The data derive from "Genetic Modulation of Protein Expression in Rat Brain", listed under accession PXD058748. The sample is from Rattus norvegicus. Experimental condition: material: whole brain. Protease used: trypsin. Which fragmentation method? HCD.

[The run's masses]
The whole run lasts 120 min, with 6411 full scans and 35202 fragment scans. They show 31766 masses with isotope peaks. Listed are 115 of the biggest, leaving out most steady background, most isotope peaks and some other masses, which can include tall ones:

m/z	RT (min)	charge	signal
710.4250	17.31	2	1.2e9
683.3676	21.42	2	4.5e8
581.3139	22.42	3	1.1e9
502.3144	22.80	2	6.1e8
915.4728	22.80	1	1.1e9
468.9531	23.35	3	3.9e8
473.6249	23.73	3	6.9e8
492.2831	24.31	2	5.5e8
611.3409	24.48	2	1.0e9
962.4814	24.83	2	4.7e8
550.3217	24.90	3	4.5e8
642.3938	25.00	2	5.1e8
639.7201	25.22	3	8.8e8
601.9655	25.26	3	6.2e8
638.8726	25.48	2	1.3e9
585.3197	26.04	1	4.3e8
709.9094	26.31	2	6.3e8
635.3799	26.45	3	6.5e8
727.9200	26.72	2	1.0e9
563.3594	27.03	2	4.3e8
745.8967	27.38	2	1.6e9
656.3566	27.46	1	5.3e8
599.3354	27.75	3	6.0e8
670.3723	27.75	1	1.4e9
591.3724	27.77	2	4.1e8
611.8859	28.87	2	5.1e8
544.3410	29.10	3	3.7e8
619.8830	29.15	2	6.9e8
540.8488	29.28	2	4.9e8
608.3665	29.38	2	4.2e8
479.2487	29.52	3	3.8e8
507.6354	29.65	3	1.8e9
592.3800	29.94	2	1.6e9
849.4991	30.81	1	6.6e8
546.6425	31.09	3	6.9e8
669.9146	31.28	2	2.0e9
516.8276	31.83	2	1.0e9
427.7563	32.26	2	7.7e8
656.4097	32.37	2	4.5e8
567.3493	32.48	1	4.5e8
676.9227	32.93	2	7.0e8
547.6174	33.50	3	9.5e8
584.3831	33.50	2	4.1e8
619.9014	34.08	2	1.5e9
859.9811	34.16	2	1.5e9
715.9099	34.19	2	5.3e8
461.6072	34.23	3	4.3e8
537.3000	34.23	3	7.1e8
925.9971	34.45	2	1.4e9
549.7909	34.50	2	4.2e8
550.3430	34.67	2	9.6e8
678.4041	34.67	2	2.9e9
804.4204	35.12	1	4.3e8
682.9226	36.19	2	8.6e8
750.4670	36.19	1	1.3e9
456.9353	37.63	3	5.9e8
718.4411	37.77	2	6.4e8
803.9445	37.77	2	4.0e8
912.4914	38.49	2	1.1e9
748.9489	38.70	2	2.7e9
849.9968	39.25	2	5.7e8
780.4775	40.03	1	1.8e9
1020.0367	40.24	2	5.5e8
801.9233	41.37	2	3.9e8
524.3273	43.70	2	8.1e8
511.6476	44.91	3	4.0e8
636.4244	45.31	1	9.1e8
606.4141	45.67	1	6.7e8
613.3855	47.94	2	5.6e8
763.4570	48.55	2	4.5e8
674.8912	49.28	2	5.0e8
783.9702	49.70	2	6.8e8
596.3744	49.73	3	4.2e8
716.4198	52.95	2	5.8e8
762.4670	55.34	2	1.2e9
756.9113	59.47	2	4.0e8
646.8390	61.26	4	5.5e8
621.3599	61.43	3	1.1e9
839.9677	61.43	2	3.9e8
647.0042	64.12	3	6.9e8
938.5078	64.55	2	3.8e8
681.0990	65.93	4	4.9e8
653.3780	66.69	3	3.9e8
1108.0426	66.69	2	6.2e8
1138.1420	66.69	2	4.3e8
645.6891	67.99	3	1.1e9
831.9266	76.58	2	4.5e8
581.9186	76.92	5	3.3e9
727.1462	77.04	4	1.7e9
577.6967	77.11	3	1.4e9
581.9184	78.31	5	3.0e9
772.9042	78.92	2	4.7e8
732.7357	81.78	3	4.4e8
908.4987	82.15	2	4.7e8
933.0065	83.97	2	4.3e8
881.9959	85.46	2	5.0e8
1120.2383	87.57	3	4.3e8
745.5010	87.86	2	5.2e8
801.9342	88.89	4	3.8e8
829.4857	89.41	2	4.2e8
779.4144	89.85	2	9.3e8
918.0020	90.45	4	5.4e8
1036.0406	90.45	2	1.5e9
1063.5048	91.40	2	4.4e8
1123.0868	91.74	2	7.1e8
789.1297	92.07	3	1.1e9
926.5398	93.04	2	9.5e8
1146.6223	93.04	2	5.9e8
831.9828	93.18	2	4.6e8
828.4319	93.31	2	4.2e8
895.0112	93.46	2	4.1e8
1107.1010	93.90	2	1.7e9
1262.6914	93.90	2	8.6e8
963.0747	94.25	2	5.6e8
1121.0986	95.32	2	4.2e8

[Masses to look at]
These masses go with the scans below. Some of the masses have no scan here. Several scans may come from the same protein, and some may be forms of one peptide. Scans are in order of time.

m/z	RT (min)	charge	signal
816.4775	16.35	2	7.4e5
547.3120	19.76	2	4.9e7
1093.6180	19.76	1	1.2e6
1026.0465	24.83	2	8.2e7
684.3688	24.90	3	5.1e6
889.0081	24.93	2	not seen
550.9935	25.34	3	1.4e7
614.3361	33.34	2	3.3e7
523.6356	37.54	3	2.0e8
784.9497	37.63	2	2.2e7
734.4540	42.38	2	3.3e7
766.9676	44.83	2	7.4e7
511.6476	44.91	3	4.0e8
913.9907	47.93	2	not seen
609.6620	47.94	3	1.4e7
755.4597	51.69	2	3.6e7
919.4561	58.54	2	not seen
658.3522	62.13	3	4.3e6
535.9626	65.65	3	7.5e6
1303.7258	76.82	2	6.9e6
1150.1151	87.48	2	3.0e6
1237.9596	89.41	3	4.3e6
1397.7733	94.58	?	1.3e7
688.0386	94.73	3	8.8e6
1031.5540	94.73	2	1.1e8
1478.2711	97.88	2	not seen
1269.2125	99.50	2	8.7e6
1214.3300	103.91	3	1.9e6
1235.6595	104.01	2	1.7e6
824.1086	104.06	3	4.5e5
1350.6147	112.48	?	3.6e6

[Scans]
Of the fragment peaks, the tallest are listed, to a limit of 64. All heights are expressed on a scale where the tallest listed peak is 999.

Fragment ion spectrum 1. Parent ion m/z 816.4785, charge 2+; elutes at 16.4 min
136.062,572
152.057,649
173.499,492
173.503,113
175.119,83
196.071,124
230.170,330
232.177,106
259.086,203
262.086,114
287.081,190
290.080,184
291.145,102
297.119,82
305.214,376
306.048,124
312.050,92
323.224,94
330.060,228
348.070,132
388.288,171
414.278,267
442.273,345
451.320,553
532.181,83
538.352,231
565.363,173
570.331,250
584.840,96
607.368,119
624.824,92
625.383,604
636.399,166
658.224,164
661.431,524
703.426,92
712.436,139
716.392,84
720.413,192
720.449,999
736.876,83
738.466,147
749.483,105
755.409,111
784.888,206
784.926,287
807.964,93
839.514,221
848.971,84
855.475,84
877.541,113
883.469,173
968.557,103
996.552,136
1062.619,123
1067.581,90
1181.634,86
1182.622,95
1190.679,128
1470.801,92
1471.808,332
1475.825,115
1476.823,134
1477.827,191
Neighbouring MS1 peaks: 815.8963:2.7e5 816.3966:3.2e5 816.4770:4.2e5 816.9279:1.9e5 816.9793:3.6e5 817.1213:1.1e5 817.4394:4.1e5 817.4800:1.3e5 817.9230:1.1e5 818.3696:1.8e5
Peaks accounted for: 451.320 y1; 565.363 y2; 636.399 y3; 749.483 y4; 877.541 y5; 1062.619 y7; 1190.679 y8; 442.273 b1; 570.331 b2; 755.409 b4; 883.469 b5; 996.552 b6; 1067.581 b7; 1181.634 b8; 414.278 a1; 855.475 a5; 968.557 a6; 807.964 p-17^2; 305.214 cleaved tag
Hits:
  (tmtpro)-HQGQQLANK(tmtpro) (0.99)

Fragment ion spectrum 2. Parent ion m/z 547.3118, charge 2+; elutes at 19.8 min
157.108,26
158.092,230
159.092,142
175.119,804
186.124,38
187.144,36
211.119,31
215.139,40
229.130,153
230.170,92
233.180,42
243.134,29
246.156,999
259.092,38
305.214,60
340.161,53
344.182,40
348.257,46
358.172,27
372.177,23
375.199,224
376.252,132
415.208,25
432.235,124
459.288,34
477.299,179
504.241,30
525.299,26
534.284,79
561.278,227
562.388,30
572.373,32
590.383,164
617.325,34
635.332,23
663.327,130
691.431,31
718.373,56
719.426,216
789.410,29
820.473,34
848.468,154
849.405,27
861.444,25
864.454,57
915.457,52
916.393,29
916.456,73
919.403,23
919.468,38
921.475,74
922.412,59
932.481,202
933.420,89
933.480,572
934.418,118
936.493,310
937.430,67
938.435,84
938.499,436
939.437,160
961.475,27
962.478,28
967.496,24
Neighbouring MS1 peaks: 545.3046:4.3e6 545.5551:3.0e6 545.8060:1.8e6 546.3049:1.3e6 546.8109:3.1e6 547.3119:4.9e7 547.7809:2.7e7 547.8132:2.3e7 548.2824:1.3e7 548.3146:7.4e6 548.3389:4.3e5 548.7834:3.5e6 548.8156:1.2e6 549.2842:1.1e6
Peaks accounted for: 175.119 y1; 246.156 y2; 375.199 y3; 504.241 y4; 617.325 y5; 718.373 y6; 376.252 b1; 477.299 b2; 590.383 b3; 719.426 b4; 848.468 b5; 157.108 y1-18; 158.092 y1-17; 229.130 y2-17; 358.172 y3-17; 459.288 b2-18; 572.373 b3-18; 348.257 a1; 562.388 a3; 691.431 a4; 820.473 a5; 187.144 int. TL-28; 215.139 int. TL; 243.134 int. LE; 259.092 int. EE; 344.182 int. TLE; 372.177 int. LEE; 305.214 cleaved tag
Hits:
  (tmtpro)-ATLEEAR (0.99)

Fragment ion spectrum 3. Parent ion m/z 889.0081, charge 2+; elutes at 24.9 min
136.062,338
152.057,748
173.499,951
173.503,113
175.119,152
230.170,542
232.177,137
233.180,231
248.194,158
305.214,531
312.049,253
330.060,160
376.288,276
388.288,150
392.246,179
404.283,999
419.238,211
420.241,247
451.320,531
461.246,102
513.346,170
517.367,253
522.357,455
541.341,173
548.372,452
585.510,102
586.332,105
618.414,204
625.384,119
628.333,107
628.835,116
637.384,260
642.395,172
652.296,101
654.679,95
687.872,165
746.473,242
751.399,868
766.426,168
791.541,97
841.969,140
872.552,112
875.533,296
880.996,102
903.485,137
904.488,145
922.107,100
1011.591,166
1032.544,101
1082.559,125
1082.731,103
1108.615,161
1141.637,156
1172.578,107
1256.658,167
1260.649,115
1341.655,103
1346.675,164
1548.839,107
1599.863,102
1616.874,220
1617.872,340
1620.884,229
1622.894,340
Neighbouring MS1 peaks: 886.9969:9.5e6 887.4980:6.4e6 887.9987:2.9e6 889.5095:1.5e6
Peaks accounted for: 451.320 y1; 522.357 y2; 637.384 y3; 766.426 y4; 903.485 y5; 1260.649 y8; 404.283 b1; 517.367 b2; 618.414 b3; 746.473 b4; 1011.591 b6; 628.333 b8^2; 376.288 a1; 305.214 cleaved tag; 628.835 b8^2 iso1; 904.488 y5 iso1
Hits:
  (tmtpro)-VLTQQHEDAK(tmtpro) (0.99)

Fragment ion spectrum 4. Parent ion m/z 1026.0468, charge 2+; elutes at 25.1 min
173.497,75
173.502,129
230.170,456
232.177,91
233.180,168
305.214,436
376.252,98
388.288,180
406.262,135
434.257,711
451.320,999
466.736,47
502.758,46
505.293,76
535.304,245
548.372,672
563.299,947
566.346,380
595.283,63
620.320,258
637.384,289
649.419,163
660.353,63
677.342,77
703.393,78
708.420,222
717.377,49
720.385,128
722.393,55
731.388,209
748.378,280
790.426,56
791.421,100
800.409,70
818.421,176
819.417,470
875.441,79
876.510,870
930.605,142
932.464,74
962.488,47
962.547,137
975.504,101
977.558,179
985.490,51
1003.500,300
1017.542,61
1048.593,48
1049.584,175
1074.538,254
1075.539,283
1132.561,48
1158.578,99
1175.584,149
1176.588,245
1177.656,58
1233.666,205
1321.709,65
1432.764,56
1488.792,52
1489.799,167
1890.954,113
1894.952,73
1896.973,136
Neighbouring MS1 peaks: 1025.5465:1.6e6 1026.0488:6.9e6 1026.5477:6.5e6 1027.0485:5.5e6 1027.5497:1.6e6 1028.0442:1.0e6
Peaks accounted for: 451.320 y1; 566.346 y2; 637.384 y3; 708.420 y4; 876.510 y6; 977.558 y7; 1048.593 y8; 1233.666 y11; 1488.792 y14; 434.257 b1; 563.299 b2; 660.353 b3; 731.388 b4; 818.421 b5; 875.441 b6; 932.464 b7; 1003.500 b8; 1074.538 b9; 1175.584 b10; 800.409 b5-18; 985.490 b8-18; 406.262 a1; 535.304 a2; 703.393 a4; 790.426 a5; 975.504 a8; 1017.542 p-17^2; 305.214 cleaved tag; 1075.539 b9 iso1
Hits:
  (tmtpro)-EEPASGGAATPAAADK(tmtpro) (0.99)

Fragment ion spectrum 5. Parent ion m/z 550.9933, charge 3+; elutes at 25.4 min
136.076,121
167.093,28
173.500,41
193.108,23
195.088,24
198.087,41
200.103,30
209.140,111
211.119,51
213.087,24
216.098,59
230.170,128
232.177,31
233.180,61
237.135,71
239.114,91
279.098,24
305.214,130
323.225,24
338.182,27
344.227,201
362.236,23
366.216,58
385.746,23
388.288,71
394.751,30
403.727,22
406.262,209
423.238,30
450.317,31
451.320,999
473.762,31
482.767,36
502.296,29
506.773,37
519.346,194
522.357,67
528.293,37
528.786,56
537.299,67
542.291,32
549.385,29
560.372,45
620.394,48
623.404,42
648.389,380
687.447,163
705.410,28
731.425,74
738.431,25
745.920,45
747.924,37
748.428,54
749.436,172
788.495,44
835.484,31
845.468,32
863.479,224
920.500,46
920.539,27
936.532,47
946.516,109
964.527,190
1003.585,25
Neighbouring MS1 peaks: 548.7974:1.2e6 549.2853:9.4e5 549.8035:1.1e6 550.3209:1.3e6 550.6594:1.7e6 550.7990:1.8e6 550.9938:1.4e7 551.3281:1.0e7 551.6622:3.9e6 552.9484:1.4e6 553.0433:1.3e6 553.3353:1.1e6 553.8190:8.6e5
Peaks accounted for: 451.320 y1; 687.447 y3; 344.227 y3^2; 788.495 y4; 394.751 y4^2; 1003.585 y6; 502.296 y6^2; 406.262 b1; 519.346 b2; 648.389 b3; 749.436 b4; 863.479 b5; 964.527 b6; 385.746 y4-18^2; 731.425 b4-18; 845.468 b5-18; 946.516 b6-18; 542.291 b7-18^2; 620.394 a3; 835.484 a5; 936.532 a6; 198.087 int. TN-18; 209.140 int. HV-28; 211.119 int. TH-28; 216.098 int. TN; 237.135 int. HV; 239.114 int. TH; 338.182 int. THV; 305.214 cleaved tag
Hits:
  (tmtpro)-TLETNTHVK(tmtpro) (0.99)

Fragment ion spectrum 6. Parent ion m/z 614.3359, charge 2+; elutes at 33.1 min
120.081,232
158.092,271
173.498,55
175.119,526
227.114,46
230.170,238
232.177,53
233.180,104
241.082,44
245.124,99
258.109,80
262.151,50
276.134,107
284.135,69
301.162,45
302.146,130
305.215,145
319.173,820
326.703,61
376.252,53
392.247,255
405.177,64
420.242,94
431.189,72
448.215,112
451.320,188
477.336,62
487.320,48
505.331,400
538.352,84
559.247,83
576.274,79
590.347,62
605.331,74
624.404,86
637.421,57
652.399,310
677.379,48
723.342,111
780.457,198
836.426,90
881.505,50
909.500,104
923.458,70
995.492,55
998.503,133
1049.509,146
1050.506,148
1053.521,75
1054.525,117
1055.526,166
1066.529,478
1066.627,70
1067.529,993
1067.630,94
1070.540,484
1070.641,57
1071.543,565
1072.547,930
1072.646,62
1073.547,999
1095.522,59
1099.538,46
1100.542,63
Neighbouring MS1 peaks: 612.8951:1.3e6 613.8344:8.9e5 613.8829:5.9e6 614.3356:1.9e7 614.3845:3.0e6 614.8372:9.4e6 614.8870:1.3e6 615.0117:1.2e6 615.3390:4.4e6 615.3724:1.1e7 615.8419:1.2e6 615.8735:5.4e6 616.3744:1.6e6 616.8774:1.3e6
Peaks accounted for: 175.119 y1; 262.151 y2; 319.173 y3; 448.215 y4; 576.274 y5; 723.342 y6; 836.426 y7; 392.247 b1; 505.331 b2; 652.399 b3; 780.457 b4; 909.500 b5; 158.092 y1-17; 245.124 y2-17; 301.162 y3-18; 302.146 y3-17; 431.189 y4-17; 559.247 y5-17; 487.320 b2-18; 477.336 a2; 624.404 a3; 881.505 a5; 605.331 p-18^2; 405.177 int. FQE; 120.081 immonium F; 305.215 cleaved tag
Hits:
  (tmtpro)-SLFQEGSR (0.99)

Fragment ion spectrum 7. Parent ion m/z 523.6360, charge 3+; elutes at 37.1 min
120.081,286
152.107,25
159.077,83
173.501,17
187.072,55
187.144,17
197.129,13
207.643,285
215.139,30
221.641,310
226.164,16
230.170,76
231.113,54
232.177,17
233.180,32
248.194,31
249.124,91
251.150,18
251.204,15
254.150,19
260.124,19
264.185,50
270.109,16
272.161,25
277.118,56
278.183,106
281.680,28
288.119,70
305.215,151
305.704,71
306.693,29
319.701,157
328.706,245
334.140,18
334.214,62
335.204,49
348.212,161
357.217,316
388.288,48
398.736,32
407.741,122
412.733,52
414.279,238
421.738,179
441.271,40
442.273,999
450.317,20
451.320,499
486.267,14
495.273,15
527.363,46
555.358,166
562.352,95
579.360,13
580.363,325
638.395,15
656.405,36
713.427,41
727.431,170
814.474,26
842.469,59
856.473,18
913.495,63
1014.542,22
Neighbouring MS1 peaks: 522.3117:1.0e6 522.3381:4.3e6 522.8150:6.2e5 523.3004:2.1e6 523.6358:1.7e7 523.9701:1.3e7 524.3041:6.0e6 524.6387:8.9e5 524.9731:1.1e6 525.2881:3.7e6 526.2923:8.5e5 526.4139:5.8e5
Peaks accounted for: 451.320 y1; 226.164 y1^2; 580.363 y2; 727.431 y3; 856.473 y4; 913.495 y5; 1014.542 y6; 442.273 b1; 221.641 b1^2; 555.358 b2; 278.183 b2^2; 656.405 b3; 328.706 b3^2; 713.427 b4; 357.217 b4^2; 842.469 b5; 421.738 b5^2; 495.273 b6^2; 562.352 y2-18; 281.680 y2-18^2; 638.395 b3-18; 319.701 b3-18^2; 348.212 b4-18^2; 412.733 b5-18^2; 486.267 b6-18^2; 414.279 a1; 527.363 a2; 814.474 a5; 159.077 int. TG; 187.072 int. GE; 187.144 int. LT-28; 197.129 int. LT-18; 215.139 int. LT; 249.124 int. EF-28; 254.150 int. LTG-18; 270.109 int. TGE-18; 272.161 int. LTG; 277.118 int. EF; 288.119 int. TGE; 334.140 int. GEF; 120.081 immonium F; 305.215 cleaved tag
Hits:
  (tmtpro)-HLTGEFEK(tmtpro) (0.99)

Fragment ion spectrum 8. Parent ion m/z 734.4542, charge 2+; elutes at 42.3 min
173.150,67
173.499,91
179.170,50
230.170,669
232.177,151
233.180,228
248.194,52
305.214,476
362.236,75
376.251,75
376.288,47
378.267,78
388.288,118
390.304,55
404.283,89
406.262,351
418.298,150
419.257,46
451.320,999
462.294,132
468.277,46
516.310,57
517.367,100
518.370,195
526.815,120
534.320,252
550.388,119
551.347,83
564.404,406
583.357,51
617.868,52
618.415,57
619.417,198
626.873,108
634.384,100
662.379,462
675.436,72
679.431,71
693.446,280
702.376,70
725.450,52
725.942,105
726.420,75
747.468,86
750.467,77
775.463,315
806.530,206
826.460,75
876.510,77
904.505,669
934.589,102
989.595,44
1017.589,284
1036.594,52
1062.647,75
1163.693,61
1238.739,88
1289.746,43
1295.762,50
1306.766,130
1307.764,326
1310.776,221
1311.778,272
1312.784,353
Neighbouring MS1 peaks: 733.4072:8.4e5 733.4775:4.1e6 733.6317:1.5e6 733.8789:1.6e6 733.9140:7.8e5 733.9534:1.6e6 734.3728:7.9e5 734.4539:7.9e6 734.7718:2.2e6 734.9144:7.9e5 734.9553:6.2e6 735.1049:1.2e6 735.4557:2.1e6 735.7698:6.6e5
Peaks accounted for: 451.320 y1; 564.404 y2; 693.446 y3; 806.530 y4; 934.589 y5; 1062.647 y6; 406.262 b1; 534.320 b2; 662.379 b3; 775.463 b4; 904.505 b5; 1017.589 b6; 675.436 y3-18; 516.310 b2-18; 378.267 a1; 634.384 a3; 747.468 a4; 876.510 a5; 989.595 a6; 725.450 p-18^2; 725.942 p-17^2; 305.214 cleaved tag
Hits:
  (tmtpro)-TQQLEIK(tmtpro) (0.90)
  (tmtpro)-TQQLELK(tmtpro) (0.10)
I/L variants: identical fragment masses.

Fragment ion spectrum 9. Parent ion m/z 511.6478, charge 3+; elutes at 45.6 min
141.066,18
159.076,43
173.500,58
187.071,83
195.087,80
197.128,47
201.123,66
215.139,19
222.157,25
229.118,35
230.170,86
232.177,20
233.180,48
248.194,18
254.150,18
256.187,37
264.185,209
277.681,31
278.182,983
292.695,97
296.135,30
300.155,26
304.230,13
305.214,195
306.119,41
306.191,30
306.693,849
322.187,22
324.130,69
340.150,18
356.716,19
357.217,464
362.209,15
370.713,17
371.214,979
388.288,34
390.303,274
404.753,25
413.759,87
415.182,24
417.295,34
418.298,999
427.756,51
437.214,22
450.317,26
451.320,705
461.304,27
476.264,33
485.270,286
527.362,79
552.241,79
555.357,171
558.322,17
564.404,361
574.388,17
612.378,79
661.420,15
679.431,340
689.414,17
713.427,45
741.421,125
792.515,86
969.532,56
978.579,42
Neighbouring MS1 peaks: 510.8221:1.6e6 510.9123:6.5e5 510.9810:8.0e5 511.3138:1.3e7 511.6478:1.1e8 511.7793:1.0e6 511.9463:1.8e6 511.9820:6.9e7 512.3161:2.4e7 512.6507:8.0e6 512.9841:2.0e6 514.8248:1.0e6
Peaks accounted for: 451.320 y1; 564.404 y2; 679.431 y3; 792.515 y4; 978.579 y6; 558.322 y7^2; 418.298 b1; 555.357 b2; 278.182 b2^2; 612.378 b3; 306.693 b3^2; 741.421 b4; 371.214 b4^2; 427.756 b5^2; 969.532 b6; 485.270 b6^2; 661.420 y3-18; 362.209 b4-18^2; 476.264 b6-18^2; 390.303 a1; 527.362 a2; 713.427 a4; 159.076 int. GE-28; 187.071 int. GE; 195.087 int. HG; 201.123 int. ID-28; 229.118 int. ID; 300.155 int. GEI; 306.119 int. HGE-18; 324.130 int. HGE; 415.182 int. GEID; 437.214 int. HGEI; 305.214 cleaved tag
Hits:
  (tmtpro)-IHGEIDIK(tmtpro) (0.99)

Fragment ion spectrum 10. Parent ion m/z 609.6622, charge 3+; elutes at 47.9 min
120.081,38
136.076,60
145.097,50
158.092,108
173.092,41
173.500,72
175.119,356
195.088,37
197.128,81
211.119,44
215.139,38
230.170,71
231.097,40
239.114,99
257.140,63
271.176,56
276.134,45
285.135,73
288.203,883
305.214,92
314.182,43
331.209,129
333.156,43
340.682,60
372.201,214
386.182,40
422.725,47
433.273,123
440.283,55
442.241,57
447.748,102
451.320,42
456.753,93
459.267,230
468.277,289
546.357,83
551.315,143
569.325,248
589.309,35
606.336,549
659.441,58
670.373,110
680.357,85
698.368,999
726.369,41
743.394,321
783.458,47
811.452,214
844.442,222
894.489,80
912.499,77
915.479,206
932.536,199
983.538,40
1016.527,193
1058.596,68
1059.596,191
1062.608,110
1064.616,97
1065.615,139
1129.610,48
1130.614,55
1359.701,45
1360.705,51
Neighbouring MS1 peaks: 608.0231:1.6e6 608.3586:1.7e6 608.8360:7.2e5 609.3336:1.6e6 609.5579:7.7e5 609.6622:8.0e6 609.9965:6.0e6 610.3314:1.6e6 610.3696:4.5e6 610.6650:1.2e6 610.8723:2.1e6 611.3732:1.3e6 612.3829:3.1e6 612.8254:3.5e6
Peaks accounted for: 175.119 y1; 331.209 y3; 459.267 y4; 606.336 y5; 743.394 y6; 372.201 y6^2; 844.442 y7; 422.725 y7^2; 915.479 y8; 1016.527 y9; 1129.610 y10; 1359.701 y12; 680.357 y12^2; 468.277 b1; 569.325 b2; 698.368 b3; 811.452 b4; 912.499 b5; 983.538 b6; 158.092 y1-17; 314.182 y3-17; 442.241 y4-17; 589.309 y5-17; 726.369 y6-17; 551.315 b2-18; 894.489 b5-18; 440.283 a1; 670.373 a3; 783.458 a4; 145.097 int. TA-28; 173.092 int. TA; 197.128 int. IT-18; 211.119 int. TH-28; 215.139 int. IT; 231.097 int. TE; 239.114 int. TH; 257.140 int. HF-28; 276.134 int. FQ; 285.135 int. HF; 333.156 int. FQG; 386.182 int. THF; 120.081 immonium F; 136.076 immonium Y; 305.214 cleaved tag; 1130.614 y10 iso1; 1360.705 y12 iso1
Hits:
  (tmtpro)-YTEITATHFQGVR (0.99)

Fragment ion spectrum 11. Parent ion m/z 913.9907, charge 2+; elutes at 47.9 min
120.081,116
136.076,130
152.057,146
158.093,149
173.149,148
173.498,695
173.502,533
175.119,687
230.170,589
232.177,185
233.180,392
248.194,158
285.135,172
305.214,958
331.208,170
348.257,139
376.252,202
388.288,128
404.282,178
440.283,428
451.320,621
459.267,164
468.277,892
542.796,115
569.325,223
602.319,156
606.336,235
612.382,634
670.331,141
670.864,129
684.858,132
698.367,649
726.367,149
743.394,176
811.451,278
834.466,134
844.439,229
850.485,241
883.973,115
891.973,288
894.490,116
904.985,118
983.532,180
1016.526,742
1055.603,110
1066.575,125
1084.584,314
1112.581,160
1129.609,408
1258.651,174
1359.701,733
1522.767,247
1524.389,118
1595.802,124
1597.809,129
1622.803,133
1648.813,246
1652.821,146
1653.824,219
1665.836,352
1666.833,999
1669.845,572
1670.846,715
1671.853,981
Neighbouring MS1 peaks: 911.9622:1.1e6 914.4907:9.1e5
The same neutral mass as scan 10, in a different charge state and at about the same time. The peaks in common include that scan's y3, y4, y5, y6, y7, y9, y10 and y12.
Peaks accounted for: 175.119 y1; 331.208 y3; 459.267 y4; 606.336 y5; 743.394 y6; 844.439 y7; 1016.526 y9; 1129.609 y10; 1258.651 y11; 1359.701 y12; 468.277 b1; 569.325 b2; 698.367 b3; 811.451 b4; 983.532 b6; 1084.584 b7; 684.858 b9^2; 158.093 y1-17; 726.367 y6-17; 1112.581 y10-17; 894.490 b5-18; 1066.575 b7-18; 602.319 b8-18^2; 440.283 a1; 904.985 p-18^2; 120.081 immonium F; 136.076 immonium Y; 305.214 cleaved tag
Hits:
  (tmtpro)-YTEITATHFQGVR (0.99)

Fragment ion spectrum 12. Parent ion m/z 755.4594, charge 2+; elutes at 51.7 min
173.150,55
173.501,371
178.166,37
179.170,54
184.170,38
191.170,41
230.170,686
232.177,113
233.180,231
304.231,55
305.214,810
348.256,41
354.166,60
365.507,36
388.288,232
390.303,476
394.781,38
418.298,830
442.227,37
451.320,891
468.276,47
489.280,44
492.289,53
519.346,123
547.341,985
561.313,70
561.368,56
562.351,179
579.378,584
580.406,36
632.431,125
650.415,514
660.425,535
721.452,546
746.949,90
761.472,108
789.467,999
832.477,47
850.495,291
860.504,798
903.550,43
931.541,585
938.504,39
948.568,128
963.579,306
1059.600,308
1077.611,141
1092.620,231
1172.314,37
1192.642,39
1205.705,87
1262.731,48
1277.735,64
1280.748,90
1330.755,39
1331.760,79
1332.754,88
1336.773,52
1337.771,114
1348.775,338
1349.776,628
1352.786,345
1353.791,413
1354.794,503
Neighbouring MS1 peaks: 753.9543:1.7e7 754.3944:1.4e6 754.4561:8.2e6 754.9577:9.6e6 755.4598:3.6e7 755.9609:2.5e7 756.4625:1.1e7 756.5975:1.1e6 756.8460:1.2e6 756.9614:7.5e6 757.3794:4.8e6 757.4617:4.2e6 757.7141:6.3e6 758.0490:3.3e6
Peaks accounted for: 451.320 y1; 579.378 y2; 650.415 y3; 721.452 y4; 850.495 y5; 963.579 y6; 1092.620 y7; 418.298 b1; 547.341 b2; 660.425 b3; 789.467 b4; 860.504 b5; 931.541 b6; 1059.600 b7; 561.368 y2-18; 562.351 y2-17; 832.477 y5-18; 390.303 a1; 519.346 a2; 632.431 a3; 761.472 a4; 903.550 a6; 746.949 p-17^2; 305.214 cleaved tag
Hits:
  (tmtpro)-LELEAAQK(tmtpro) (0.99)

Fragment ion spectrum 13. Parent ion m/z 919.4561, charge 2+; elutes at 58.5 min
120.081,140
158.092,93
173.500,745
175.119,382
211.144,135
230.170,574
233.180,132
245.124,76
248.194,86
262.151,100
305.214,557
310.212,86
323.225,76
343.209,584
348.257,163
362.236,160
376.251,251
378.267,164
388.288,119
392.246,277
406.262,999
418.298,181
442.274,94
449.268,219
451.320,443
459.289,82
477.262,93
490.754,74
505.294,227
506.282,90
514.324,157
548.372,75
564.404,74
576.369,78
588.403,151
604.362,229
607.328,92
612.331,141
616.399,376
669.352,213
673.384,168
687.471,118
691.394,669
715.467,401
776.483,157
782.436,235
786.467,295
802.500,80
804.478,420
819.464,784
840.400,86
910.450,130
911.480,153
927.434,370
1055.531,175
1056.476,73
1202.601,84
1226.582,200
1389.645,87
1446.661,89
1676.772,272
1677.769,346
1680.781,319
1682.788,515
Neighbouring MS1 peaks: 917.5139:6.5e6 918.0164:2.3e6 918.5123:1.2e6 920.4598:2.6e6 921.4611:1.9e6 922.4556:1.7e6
Peaks accounted for: 175.119 y1; 262.151 y2; 840.400 y7; 927.434 y8; 1056.476 y9; 1226.582 y11; 1389.645 y12; 1446.661 y13; 392.246 b1; 449.268 b2; 612.331 b3; 669.352 b4; 782.436 b5; 911.480 b6; 1055.531 b8; 1202.601 b9; 158.092 y1-17; 245.124 y2-17; 910.450 p-18^2; 120.081 immonium F; 305.214 cleaved tag
Hits:
  (tmtpro)-SGYGLESGFC(cam)TISR (0.99)

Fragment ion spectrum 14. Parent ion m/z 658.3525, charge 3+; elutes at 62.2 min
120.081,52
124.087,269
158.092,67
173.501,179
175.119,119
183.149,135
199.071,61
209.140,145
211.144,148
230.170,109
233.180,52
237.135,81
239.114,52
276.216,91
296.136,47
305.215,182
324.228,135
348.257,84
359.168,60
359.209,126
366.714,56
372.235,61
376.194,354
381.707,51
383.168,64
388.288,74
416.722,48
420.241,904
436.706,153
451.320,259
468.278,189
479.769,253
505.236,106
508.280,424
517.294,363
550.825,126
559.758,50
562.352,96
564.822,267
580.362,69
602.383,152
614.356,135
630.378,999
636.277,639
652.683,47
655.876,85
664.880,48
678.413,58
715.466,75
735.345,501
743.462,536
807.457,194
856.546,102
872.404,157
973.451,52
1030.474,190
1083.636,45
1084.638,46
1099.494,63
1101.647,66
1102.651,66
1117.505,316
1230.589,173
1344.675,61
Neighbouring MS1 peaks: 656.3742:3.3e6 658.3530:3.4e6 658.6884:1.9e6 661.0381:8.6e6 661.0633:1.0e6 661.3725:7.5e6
Peaks accounted for: 175.119 y1; 376.194 y4; 505.236 y5; 636.277 y6; 735.345 y7; 872.404 y8; 436.706 y8^2; 973.451 y9; 1030.474 y10; 1117.505 y11; 1230.589 y12; 420.241 b1; 517.294 b2; 630.378 b3; 743.462 b4; 856.546 b5; 1101.647 b8; 158.092 y1-17; 359.168 y4-17; 1099.494 y11-18; 1083.636 b8-18; 602.383 a3; 715.466 a4; 652.683 p-17^3; 183.149 int. PL-28; 209.140 int. HV-28; 211.144 int. PL; 237.135 int. HV; 239.114 int. TH; 296.136 int. GTH; 324.228 int. PLL; 383.168 int. SGTH; 305.215 cleaved tag; 1084.638 b8-18 iso1; 1102.651 b8 iso1
Hits:
  (tmtpro)-DPLLLSGTHVMEGSGR (0.99)

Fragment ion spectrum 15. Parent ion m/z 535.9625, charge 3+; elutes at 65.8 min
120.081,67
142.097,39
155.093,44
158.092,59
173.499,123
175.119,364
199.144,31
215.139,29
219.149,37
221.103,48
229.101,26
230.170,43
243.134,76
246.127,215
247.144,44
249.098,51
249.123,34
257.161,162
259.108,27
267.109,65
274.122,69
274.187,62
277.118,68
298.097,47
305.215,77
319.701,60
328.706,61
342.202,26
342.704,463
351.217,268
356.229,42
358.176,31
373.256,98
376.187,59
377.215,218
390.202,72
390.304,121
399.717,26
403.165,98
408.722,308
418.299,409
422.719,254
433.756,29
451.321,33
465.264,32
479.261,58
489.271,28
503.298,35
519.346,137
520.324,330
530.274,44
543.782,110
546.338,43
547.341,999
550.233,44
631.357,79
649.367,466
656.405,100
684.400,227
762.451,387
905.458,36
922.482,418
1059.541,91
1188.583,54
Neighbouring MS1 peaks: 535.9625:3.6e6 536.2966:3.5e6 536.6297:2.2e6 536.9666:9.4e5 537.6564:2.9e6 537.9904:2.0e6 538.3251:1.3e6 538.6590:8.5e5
Peaks accounted for: 175.119 y1; 274.187 y2; 373.256 y3; 520.324 y4; 649.367 y5; 762.451 y6; 922.482 y7; 1059.541 y8; 530.274 y8^2; 1188.583 y9; 418.299 b1; 547.341 b2; 684.400 b3; 342.704 b3^2; 422.719 b4^2; 479.261 b5^2; 543.782 b6^2; 158.092 y1-17; 257.161 y2-17; 356.229 y3-17; 503.298 y4-17; 631.357 y5-18; 905.458 y7-17; 390.304 a1; 519.346 a2; 656.405 a3; 199.144 int. VV; 215.139 int. IE-28; 219.149 int. FV-28; 243.134 int. IE; 246.127 int. C(cam)I-28; 247.144 int. FV; 249.098 int. EH-18; 249.123 int. EF-28; 259.108 int. EF-18; 267.109 int. EH; 274.122 int. C(cam)I; 277.118 int. EF; 298.097 int. HC(cam); 358.176 int. EFV-18; 376.187 int. EFV; 390.202 int. IEF; 403.165 int. C(cam)IE; 489.271 int. IEFV; 550.233 int. C(cam)IEF; 120.081 immonium F; 305.215 cleaved tag
Hits:
  (tmtpro)-LEHC(cam)IEFVVR (0.99)

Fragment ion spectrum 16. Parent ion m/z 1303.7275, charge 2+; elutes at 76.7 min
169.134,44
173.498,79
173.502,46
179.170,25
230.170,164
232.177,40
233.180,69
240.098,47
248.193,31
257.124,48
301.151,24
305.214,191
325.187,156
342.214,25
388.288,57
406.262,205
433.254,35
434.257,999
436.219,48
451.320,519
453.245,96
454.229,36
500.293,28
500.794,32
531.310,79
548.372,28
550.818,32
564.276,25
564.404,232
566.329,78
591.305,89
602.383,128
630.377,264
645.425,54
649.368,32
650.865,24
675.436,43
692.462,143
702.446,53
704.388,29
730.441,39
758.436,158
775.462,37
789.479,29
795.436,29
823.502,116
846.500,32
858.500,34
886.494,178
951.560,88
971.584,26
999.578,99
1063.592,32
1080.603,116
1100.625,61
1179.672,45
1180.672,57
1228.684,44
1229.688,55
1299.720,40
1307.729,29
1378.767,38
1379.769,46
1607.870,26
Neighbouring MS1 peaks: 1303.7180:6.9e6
Peaks accounted for: 451.320 y1; 564.404 y2; 692.462 y3; 823.502 y4; 951.560 y5; 1080.603 y6; 1179.672 y7; 1307.729 y8; 1378.767 y9; 1607.870 y11; 434.257 b1; 531.310 b2; 630.377 b3; 758.436 b4; 886.494 b5; 999.578 b6; 1100.625 b7; 1228.684 b8; 1299.720 b9; 675.436 y3-17; 795.436 y11-18^2; 406.262 a1; 602.383 a3; 730.441 a4; 858.500 a5; 971.584 a6; 257.124 int. QQ; 301.151 int. TQA; 325.187 int. PVQ; 453.245 int. PVQQ; 566.329 int. PVQQL; 305.214 cleaved tag; 1180.672 y7 iso1; 1229.688 b8 iso1; 1379.769 y9 iso1
Hits:
  (tmtpro)-EPVQQLTQAQVEQMQLK(tmtpro) (0.99)

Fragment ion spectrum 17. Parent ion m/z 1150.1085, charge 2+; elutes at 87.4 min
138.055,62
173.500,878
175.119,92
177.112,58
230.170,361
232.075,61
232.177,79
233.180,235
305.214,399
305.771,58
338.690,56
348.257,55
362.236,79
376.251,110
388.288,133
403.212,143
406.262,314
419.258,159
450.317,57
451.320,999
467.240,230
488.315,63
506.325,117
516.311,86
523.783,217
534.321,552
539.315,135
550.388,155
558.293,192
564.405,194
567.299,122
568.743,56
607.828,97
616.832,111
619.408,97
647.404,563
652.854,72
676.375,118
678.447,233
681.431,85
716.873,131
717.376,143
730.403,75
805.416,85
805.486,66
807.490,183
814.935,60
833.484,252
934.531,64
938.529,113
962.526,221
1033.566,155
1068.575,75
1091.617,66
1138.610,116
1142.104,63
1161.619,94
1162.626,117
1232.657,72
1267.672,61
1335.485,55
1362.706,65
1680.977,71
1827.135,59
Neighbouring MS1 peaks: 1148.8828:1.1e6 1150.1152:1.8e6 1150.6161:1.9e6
Peaks accounted for: 451.320 y1; 564.405 y2; 678.447 y3; 807.490 y4; 938.529 y5; 1138.610 y7; 406.262 b1; 534.321 b2; 647.404 b3; 833.484 b4; 962.526 b5; 1033.566 b6; 1161.619 b7; 1232.657 b8; 516.311 b2-18; 506.325 a2; 619.408 a3; 805.486 a4; 934.531 a5; 305.214 cleaved tag; 1162.626 b7 iso1
Hits:
  (tmtpro)-TQLWEAQAEMENIK(tmtpro) (0.90)

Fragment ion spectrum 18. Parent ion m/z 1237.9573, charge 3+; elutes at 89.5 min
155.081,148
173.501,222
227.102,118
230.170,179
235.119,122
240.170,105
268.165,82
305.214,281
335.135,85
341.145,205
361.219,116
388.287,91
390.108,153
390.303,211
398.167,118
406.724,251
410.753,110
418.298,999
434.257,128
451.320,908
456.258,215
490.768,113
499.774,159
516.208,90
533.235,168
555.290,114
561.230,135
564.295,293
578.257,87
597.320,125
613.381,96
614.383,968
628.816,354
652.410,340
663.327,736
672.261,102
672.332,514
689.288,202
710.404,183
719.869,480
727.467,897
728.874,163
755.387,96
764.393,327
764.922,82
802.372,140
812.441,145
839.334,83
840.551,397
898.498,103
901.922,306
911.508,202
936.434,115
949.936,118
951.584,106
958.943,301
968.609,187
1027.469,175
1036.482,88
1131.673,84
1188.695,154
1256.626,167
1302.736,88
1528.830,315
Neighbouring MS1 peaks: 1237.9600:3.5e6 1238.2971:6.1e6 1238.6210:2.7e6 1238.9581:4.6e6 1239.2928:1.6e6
Peaks accounted for: 451.320 y1; 614.383 y2; 727.467 y3; 840.551 y4; 968.609 y5; 1131.673 y6; 1188.695 y7; 1302.736 y8; 1528.830 y10; 764.922 y10^2; 898.498 y13^2; 418.298 b1; 652.410 b3; 812.441 b4; 406.724 b4^2; 911.508 b5; 456.258 b5^2; 499.774 b6^2; 564.295 b7^2; 1256.626 b8; 628.816 b8^2; 672.332 b9^2; 728.874 b10^2; 764.393 b11^2; 901.922 b13^2; 958.943 b14^2; 951.584 y5-17; 490.768 b6-18^2; 555.290 b7-18^2; 663.327 b9-18^2; 719.869 b10-18^2; 755.387 b11-18^2; 949.936 b14-18^2; 1027.469 b16-17^2; 390.303 a1; 155.081 int. PG; 227.102 int. PE; 235.119 int. PH; 268.165 int. PGL; 335.135 int. NGY; 341.145 int. PEN; 390.108 int. C(cam)DN; 398.167 int. PENG; 561.230 int. PENGY; 689.288 int. PENGYQ; 305.214 cleaved tag
Hits:
  (tmtpro)-LPHC(cam)VSEESLAC(cam)DNPGLPENGYQILYK(tmtpro) (0.99)

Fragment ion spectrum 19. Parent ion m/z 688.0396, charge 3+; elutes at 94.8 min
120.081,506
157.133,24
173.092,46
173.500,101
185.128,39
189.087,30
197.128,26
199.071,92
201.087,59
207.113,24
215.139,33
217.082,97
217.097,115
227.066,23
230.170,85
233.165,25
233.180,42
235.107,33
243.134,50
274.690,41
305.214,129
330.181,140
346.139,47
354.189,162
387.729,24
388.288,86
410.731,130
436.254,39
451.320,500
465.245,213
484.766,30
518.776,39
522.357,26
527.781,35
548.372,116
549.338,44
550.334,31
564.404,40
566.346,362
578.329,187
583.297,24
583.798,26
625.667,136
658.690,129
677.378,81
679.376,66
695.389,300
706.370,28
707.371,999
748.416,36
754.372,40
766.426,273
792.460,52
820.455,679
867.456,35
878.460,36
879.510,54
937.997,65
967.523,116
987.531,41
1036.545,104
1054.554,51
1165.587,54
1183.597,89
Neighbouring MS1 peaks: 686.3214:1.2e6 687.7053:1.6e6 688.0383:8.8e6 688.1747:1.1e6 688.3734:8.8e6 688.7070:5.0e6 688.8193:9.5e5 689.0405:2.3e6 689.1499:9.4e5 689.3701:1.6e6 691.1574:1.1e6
Peaks accounted for: 451.320 y1; 566.346 y2; 695.389 y3; 766.426 y4; 879.510 y5; 465.245 b1; 578.329 b2; 707.371 b3; 820.455 b4; 967.523 b5; 1054.554 b6; 1183.597 b7; 677.378 y3-18; 748.416 y4-18; 1036.545 b6-18; 1165.587 b7-18; 550.334 a2; 679.376 a3; 792.460 a4; 157.133 int. LA-28; 173.092 int. AE-28; 185.128 int. LA; 189.087 int. SE-28; 199.071 int. SE-18; 201.087 int. AE; 207.113 int. FS-28; 215.139 int. LE-28; 217.082 int. SE; 217.097 int. FS-18; 235.107 int. FS; 243.134 int. LE; 120.081 immonium F; 305.214 cleaved tag
Hits:
  (tmtpro)-C(cam)LELFSELAEDK(tmtpro) (0.99)

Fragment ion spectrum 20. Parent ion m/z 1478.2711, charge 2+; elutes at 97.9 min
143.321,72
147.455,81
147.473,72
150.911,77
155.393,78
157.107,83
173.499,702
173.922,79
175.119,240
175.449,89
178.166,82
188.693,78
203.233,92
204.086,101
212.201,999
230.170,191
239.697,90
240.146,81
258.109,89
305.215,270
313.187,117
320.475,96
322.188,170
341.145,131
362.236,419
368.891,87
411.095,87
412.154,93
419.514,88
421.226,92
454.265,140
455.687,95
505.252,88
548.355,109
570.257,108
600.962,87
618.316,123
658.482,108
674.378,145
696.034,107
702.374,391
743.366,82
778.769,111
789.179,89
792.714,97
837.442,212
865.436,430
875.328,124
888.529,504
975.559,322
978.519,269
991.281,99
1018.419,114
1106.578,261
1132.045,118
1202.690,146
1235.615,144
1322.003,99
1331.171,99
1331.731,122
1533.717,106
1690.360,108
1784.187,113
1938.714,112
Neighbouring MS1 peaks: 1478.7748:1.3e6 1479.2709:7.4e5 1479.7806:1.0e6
Peaks accounted for: 175.119 y1; 322.188 y2; 548.355 y4; 888.529 y8; 975.559 y9; 1202.690 y11; 1331.731 y12; 362.236 b1; 702.374 b4; 865.436 b5; 978.519 b6; 1106.578 b7; 1235.615 b8; 157.107 y1-18; 674.378 a4; 837.442 a5; 341.145 int. PNE; 454.265 int. PGSVI; 305.215 cleaved tag
Hits:
  (tmtpro)-GPNEYIQEIEFENLSPGSVIIFR (0.99)

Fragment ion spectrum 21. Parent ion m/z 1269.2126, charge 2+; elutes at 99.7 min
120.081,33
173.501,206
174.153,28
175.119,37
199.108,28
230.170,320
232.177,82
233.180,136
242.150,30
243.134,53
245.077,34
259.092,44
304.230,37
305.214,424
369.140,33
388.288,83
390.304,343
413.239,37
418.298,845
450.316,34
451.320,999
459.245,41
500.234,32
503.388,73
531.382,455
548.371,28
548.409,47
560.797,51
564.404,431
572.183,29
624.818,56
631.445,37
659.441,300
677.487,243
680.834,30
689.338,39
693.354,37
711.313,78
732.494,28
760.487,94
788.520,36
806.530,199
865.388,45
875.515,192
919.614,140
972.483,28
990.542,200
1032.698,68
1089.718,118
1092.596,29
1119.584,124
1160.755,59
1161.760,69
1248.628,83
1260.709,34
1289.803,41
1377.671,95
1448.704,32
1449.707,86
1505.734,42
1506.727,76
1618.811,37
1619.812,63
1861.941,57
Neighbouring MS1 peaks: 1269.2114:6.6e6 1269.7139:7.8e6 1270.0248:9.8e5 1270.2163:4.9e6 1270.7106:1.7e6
Peaks accounted for: 451.320 y1; 564.404 y2; 677.487 y3; 806.530 y4; 919.614 y5; 1032.698 y6; 1089.718 y7; 1160.755 y8; 1289.803 y9; 418.298 b1; 531.382 b2; 659.441 b3; 760.487 b4; 875.515 b5; 990.542 b6; 1119.584 b7; 1248.628 b8; 1377.671 b9; 1448.704 b10; 1505.734 b11; 1618.811 b12; 788.520 y4-18; 390.304 a1; 503.388 a2; 631.445 a3; 732.494 a4; 1260.709 p-17^2; 242.150 int. LQ; 243.134 int. LE; 245.077 int. DE; 259.092 int. EE; 413.239 int. GLLE; 305.214 cleaved tag; 1161.760 y8 iso1; 1506.727 b11 iso1; 1619.812 b12 iso1
Hits:
  (tmtpro)-LLQTDDEEEAGLLELLK(tmtpro) (0.99)

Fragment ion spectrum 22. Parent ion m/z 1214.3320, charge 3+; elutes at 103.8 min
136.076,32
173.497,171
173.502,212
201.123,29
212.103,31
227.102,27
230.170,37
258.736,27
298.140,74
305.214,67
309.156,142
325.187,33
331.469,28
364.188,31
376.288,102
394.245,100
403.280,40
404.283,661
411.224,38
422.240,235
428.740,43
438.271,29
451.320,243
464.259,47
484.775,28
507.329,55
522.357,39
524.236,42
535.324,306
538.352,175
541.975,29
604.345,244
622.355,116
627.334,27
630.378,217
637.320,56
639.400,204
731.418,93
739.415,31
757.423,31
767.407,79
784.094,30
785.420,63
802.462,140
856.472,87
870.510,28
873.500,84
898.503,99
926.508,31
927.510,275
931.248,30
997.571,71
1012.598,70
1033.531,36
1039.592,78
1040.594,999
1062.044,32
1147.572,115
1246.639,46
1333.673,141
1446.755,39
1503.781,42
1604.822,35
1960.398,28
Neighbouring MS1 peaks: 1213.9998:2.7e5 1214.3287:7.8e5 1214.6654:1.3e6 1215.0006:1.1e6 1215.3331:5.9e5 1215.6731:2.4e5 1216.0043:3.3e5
Peaks accounted for: 451.320 y1; 538.352 y2; 639.400 y3; 802.462 y4; 873.500 y5; 1033.531 y6; 1147.572 y7; 1246.639 y8; 1333.673 y9; 1446.755 y10; 1503.781 y11; 1604.822 y12; 404.283 b1; 630.378 b3; 856.472 b5; 927.510 b6; 1040.594 b7; 428.740 y5-17^2; 376.288 a1; 1012.598 a7; 201.123 int. LS; 212.103 int. PN; 227.102 int. PE; 298.140 int. PEA; 309.156 int. PPN; 325.187 int. PNI; 364.188 int. LSY; 411.224 int. PEAI; 422.240 int. IPPN; 438.271 int. PNIL; 524.236 int. PEPEA; 535.324 int. PPNIL; 622.355 int. PPNILS; 637.320 int. PEPEAI; 136.076 immonium Y; 305.214 cleaved tag
Hits:
  (tmtpro)-VPEPEAIPPNILSYLVTGISVNC(cam)AYTSK(tmtpro) (0.99)

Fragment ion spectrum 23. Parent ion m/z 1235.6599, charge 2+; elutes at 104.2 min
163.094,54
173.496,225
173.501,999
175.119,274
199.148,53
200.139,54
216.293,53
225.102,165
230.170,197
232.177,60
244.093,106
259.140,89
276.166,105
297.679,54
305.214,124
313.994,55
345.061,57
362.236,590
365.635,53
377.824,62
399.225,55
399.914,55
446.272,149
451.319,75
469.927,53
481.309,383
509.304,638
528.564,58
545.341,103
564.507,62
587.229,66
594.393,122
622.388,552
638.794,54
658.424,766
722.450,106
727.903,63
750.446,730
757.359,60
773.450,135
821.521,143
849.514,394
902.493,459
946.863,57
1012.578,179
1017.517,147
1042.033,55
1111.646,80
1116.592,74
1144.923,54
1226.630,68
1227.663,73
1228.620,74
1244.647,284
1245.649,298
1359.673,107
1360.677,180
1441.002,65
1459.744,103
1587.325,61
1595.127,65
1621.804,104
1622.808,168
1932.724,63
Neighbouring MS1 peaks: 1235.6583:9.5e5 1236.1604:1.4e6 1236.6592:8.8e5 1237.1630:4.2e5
Peaks accounted for: 175.119 y1; 276.166 y2; 446.272 y4; 545.341 y5; 658.424 y6; 773.450 y7; 902.493 y8; 1017.517 y9; 1116.592 y10; 1244.647 y11; 1359.673 y12; 1621.804 y14; 362.236 b1; 509.304 b2; 622.388 b3; 750.446 b4; 849.514 b5; 1012.578 b6; 1111.646 b7; 259.140 y2-17; 1226.630 y11-18; 481.309 a2; 594.393 a3; 722.450 a4; 821.521 a5; 244.093 int. DQ; 399.225 int. DIVA; 305.214 cleaved tag; 1245.649 y11 iso1; 1622.808 y14 iso1
Hits:
  (tmtpro)-GFIQVYVDQVDEDIVAVTR (0.99)

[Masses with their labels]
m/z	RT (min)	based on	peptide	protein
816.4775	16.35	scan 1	(tmtpro)-HQGQQLANK(tmtpro)	Arhgap5
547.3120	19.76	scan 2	(tmtpro)-ATLEEAR	Npepps
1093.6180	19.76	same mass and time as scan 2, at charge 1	(tmtpro)-ATLEEAR	Npepps
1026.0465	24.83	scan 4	(tmtpro)-EEPASGGAATPAAADK(tmtpro)	Marcks
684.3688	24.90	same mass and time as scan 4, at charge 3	(tmtpro)-EEPASGGAATPAAADK(tmtpro)	Marcks
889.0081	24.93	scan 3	(tmtpro)-VLTQQHEDAK(tmtpro)	Shroom2
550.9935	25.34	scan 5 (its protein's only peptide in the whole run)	(tmtpro)-TLETNTHVK(tmtpro)	Tmod3 (rests on one peptide)
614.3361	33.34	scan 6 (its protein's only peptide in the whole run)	(tmtpro)-SLFQEGSR	Slc32a1 (rests on one peptide)
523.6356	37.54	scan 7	(tmtpro)-HLTGEFEK(tmtpro)	Ran (or a close relative)
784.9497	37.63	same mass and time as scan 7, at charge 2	(tmtpro)-HLTGEFEK(tmtpro)	Ran (or a close relative)
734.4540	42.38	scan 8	(tmtpro)-TQQLEIK(tmtpro)	Gas7 (or a close relative)
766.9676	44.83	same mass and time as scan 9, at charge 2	(tmtpro)-IHGEIDIK(tmtpro)	Syn1
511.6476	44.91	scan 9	(tmtpro)-IHGEIDIK(tmtpro)	Syn1
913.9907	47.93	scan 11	(tmtpro)-YTEITATHFQGVR	Agl
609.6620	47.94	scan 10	(tmtpro)-YTEITATHFQGVR	Agl
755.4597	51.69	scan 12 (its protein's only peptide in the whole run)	(tmtpro)-LELEAAQK(tmtpro)	Kpnb1 (rests on one peptide)
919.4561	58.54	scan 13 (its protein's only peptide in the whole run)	(tmtpro)-SGYGLESGFC(cam)TISR	Cdc42ep1 (rests on one peptide)
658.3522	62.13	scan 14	(tmtpro)-DPLLLSGTHVMEGSGR	Atp2b1
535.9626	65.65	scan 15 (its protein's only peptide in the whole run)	(tmtpro)-LEHC(cam)IEFVVR	Ntrk3 (rests on one peptide)
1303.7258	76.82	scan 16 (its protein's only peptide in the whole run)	(tmtpro)-EPVQQLTQAQVEQMQLK(tmtpro)	Srm (rests on one peptide)
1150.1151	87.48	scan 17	(tmtpro)-TQLWEAQAEMENIK(tmtpro)	Rabep1
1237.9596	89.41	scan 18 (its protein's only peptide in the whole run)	(tmtpro)-LPHC(cam)VSEESLAC(cam)DNPGLPENGYQILYK(tmtpro)	Sez6l (rests on one peptide)
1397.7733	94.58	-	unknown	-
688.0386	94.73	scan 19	(tmtpro)-C(cam)LELFSELAEDK(tmtpro)	Hsp90ab1
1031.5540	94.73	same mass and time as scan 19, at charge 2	(tmtpro)-C(cam)LELFSELAEDK(tmtpro)	Hsp90ab1
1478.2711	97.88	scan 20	(tmtpro)-GPNEYIQEIEFENLSPGSVIIFR	Agl
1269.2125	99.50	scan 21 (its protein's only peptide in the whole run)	(tmtpro)-LLQTDDEEEAGLLELLK(tmtpro)	Cse1l (rests on one peptide)
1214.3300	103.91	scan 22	(tmtpro)-VPEPEAIPPNILSYLVTGISVNC(cam)AYTSK(tmtpro)	Atp2b1
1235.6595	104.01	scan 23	(tmtpro)-GFIQVYVDQVDEDIVAVTR	Agl
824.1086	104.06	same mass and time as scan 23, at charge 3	(tmtpro)-GFIQVYVDQVDEDIVAVTR	Agl
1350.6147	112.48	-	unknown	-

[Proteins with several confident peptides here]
- Scans 10, 11, 20 and 23: 3 peptides of Glycogen debranching enzyme (Agl, A6HVA9). These scans cover residues 512-524, 716-734 and 827-849 of its 1532 residues.
- Scans 14 and 22: 2 peptides of Plasma membrane calcium-transporting ATPase 1 (Atp2b1, P11505). These scans cover residues 257-272 and 500-527 of its 1220 residues.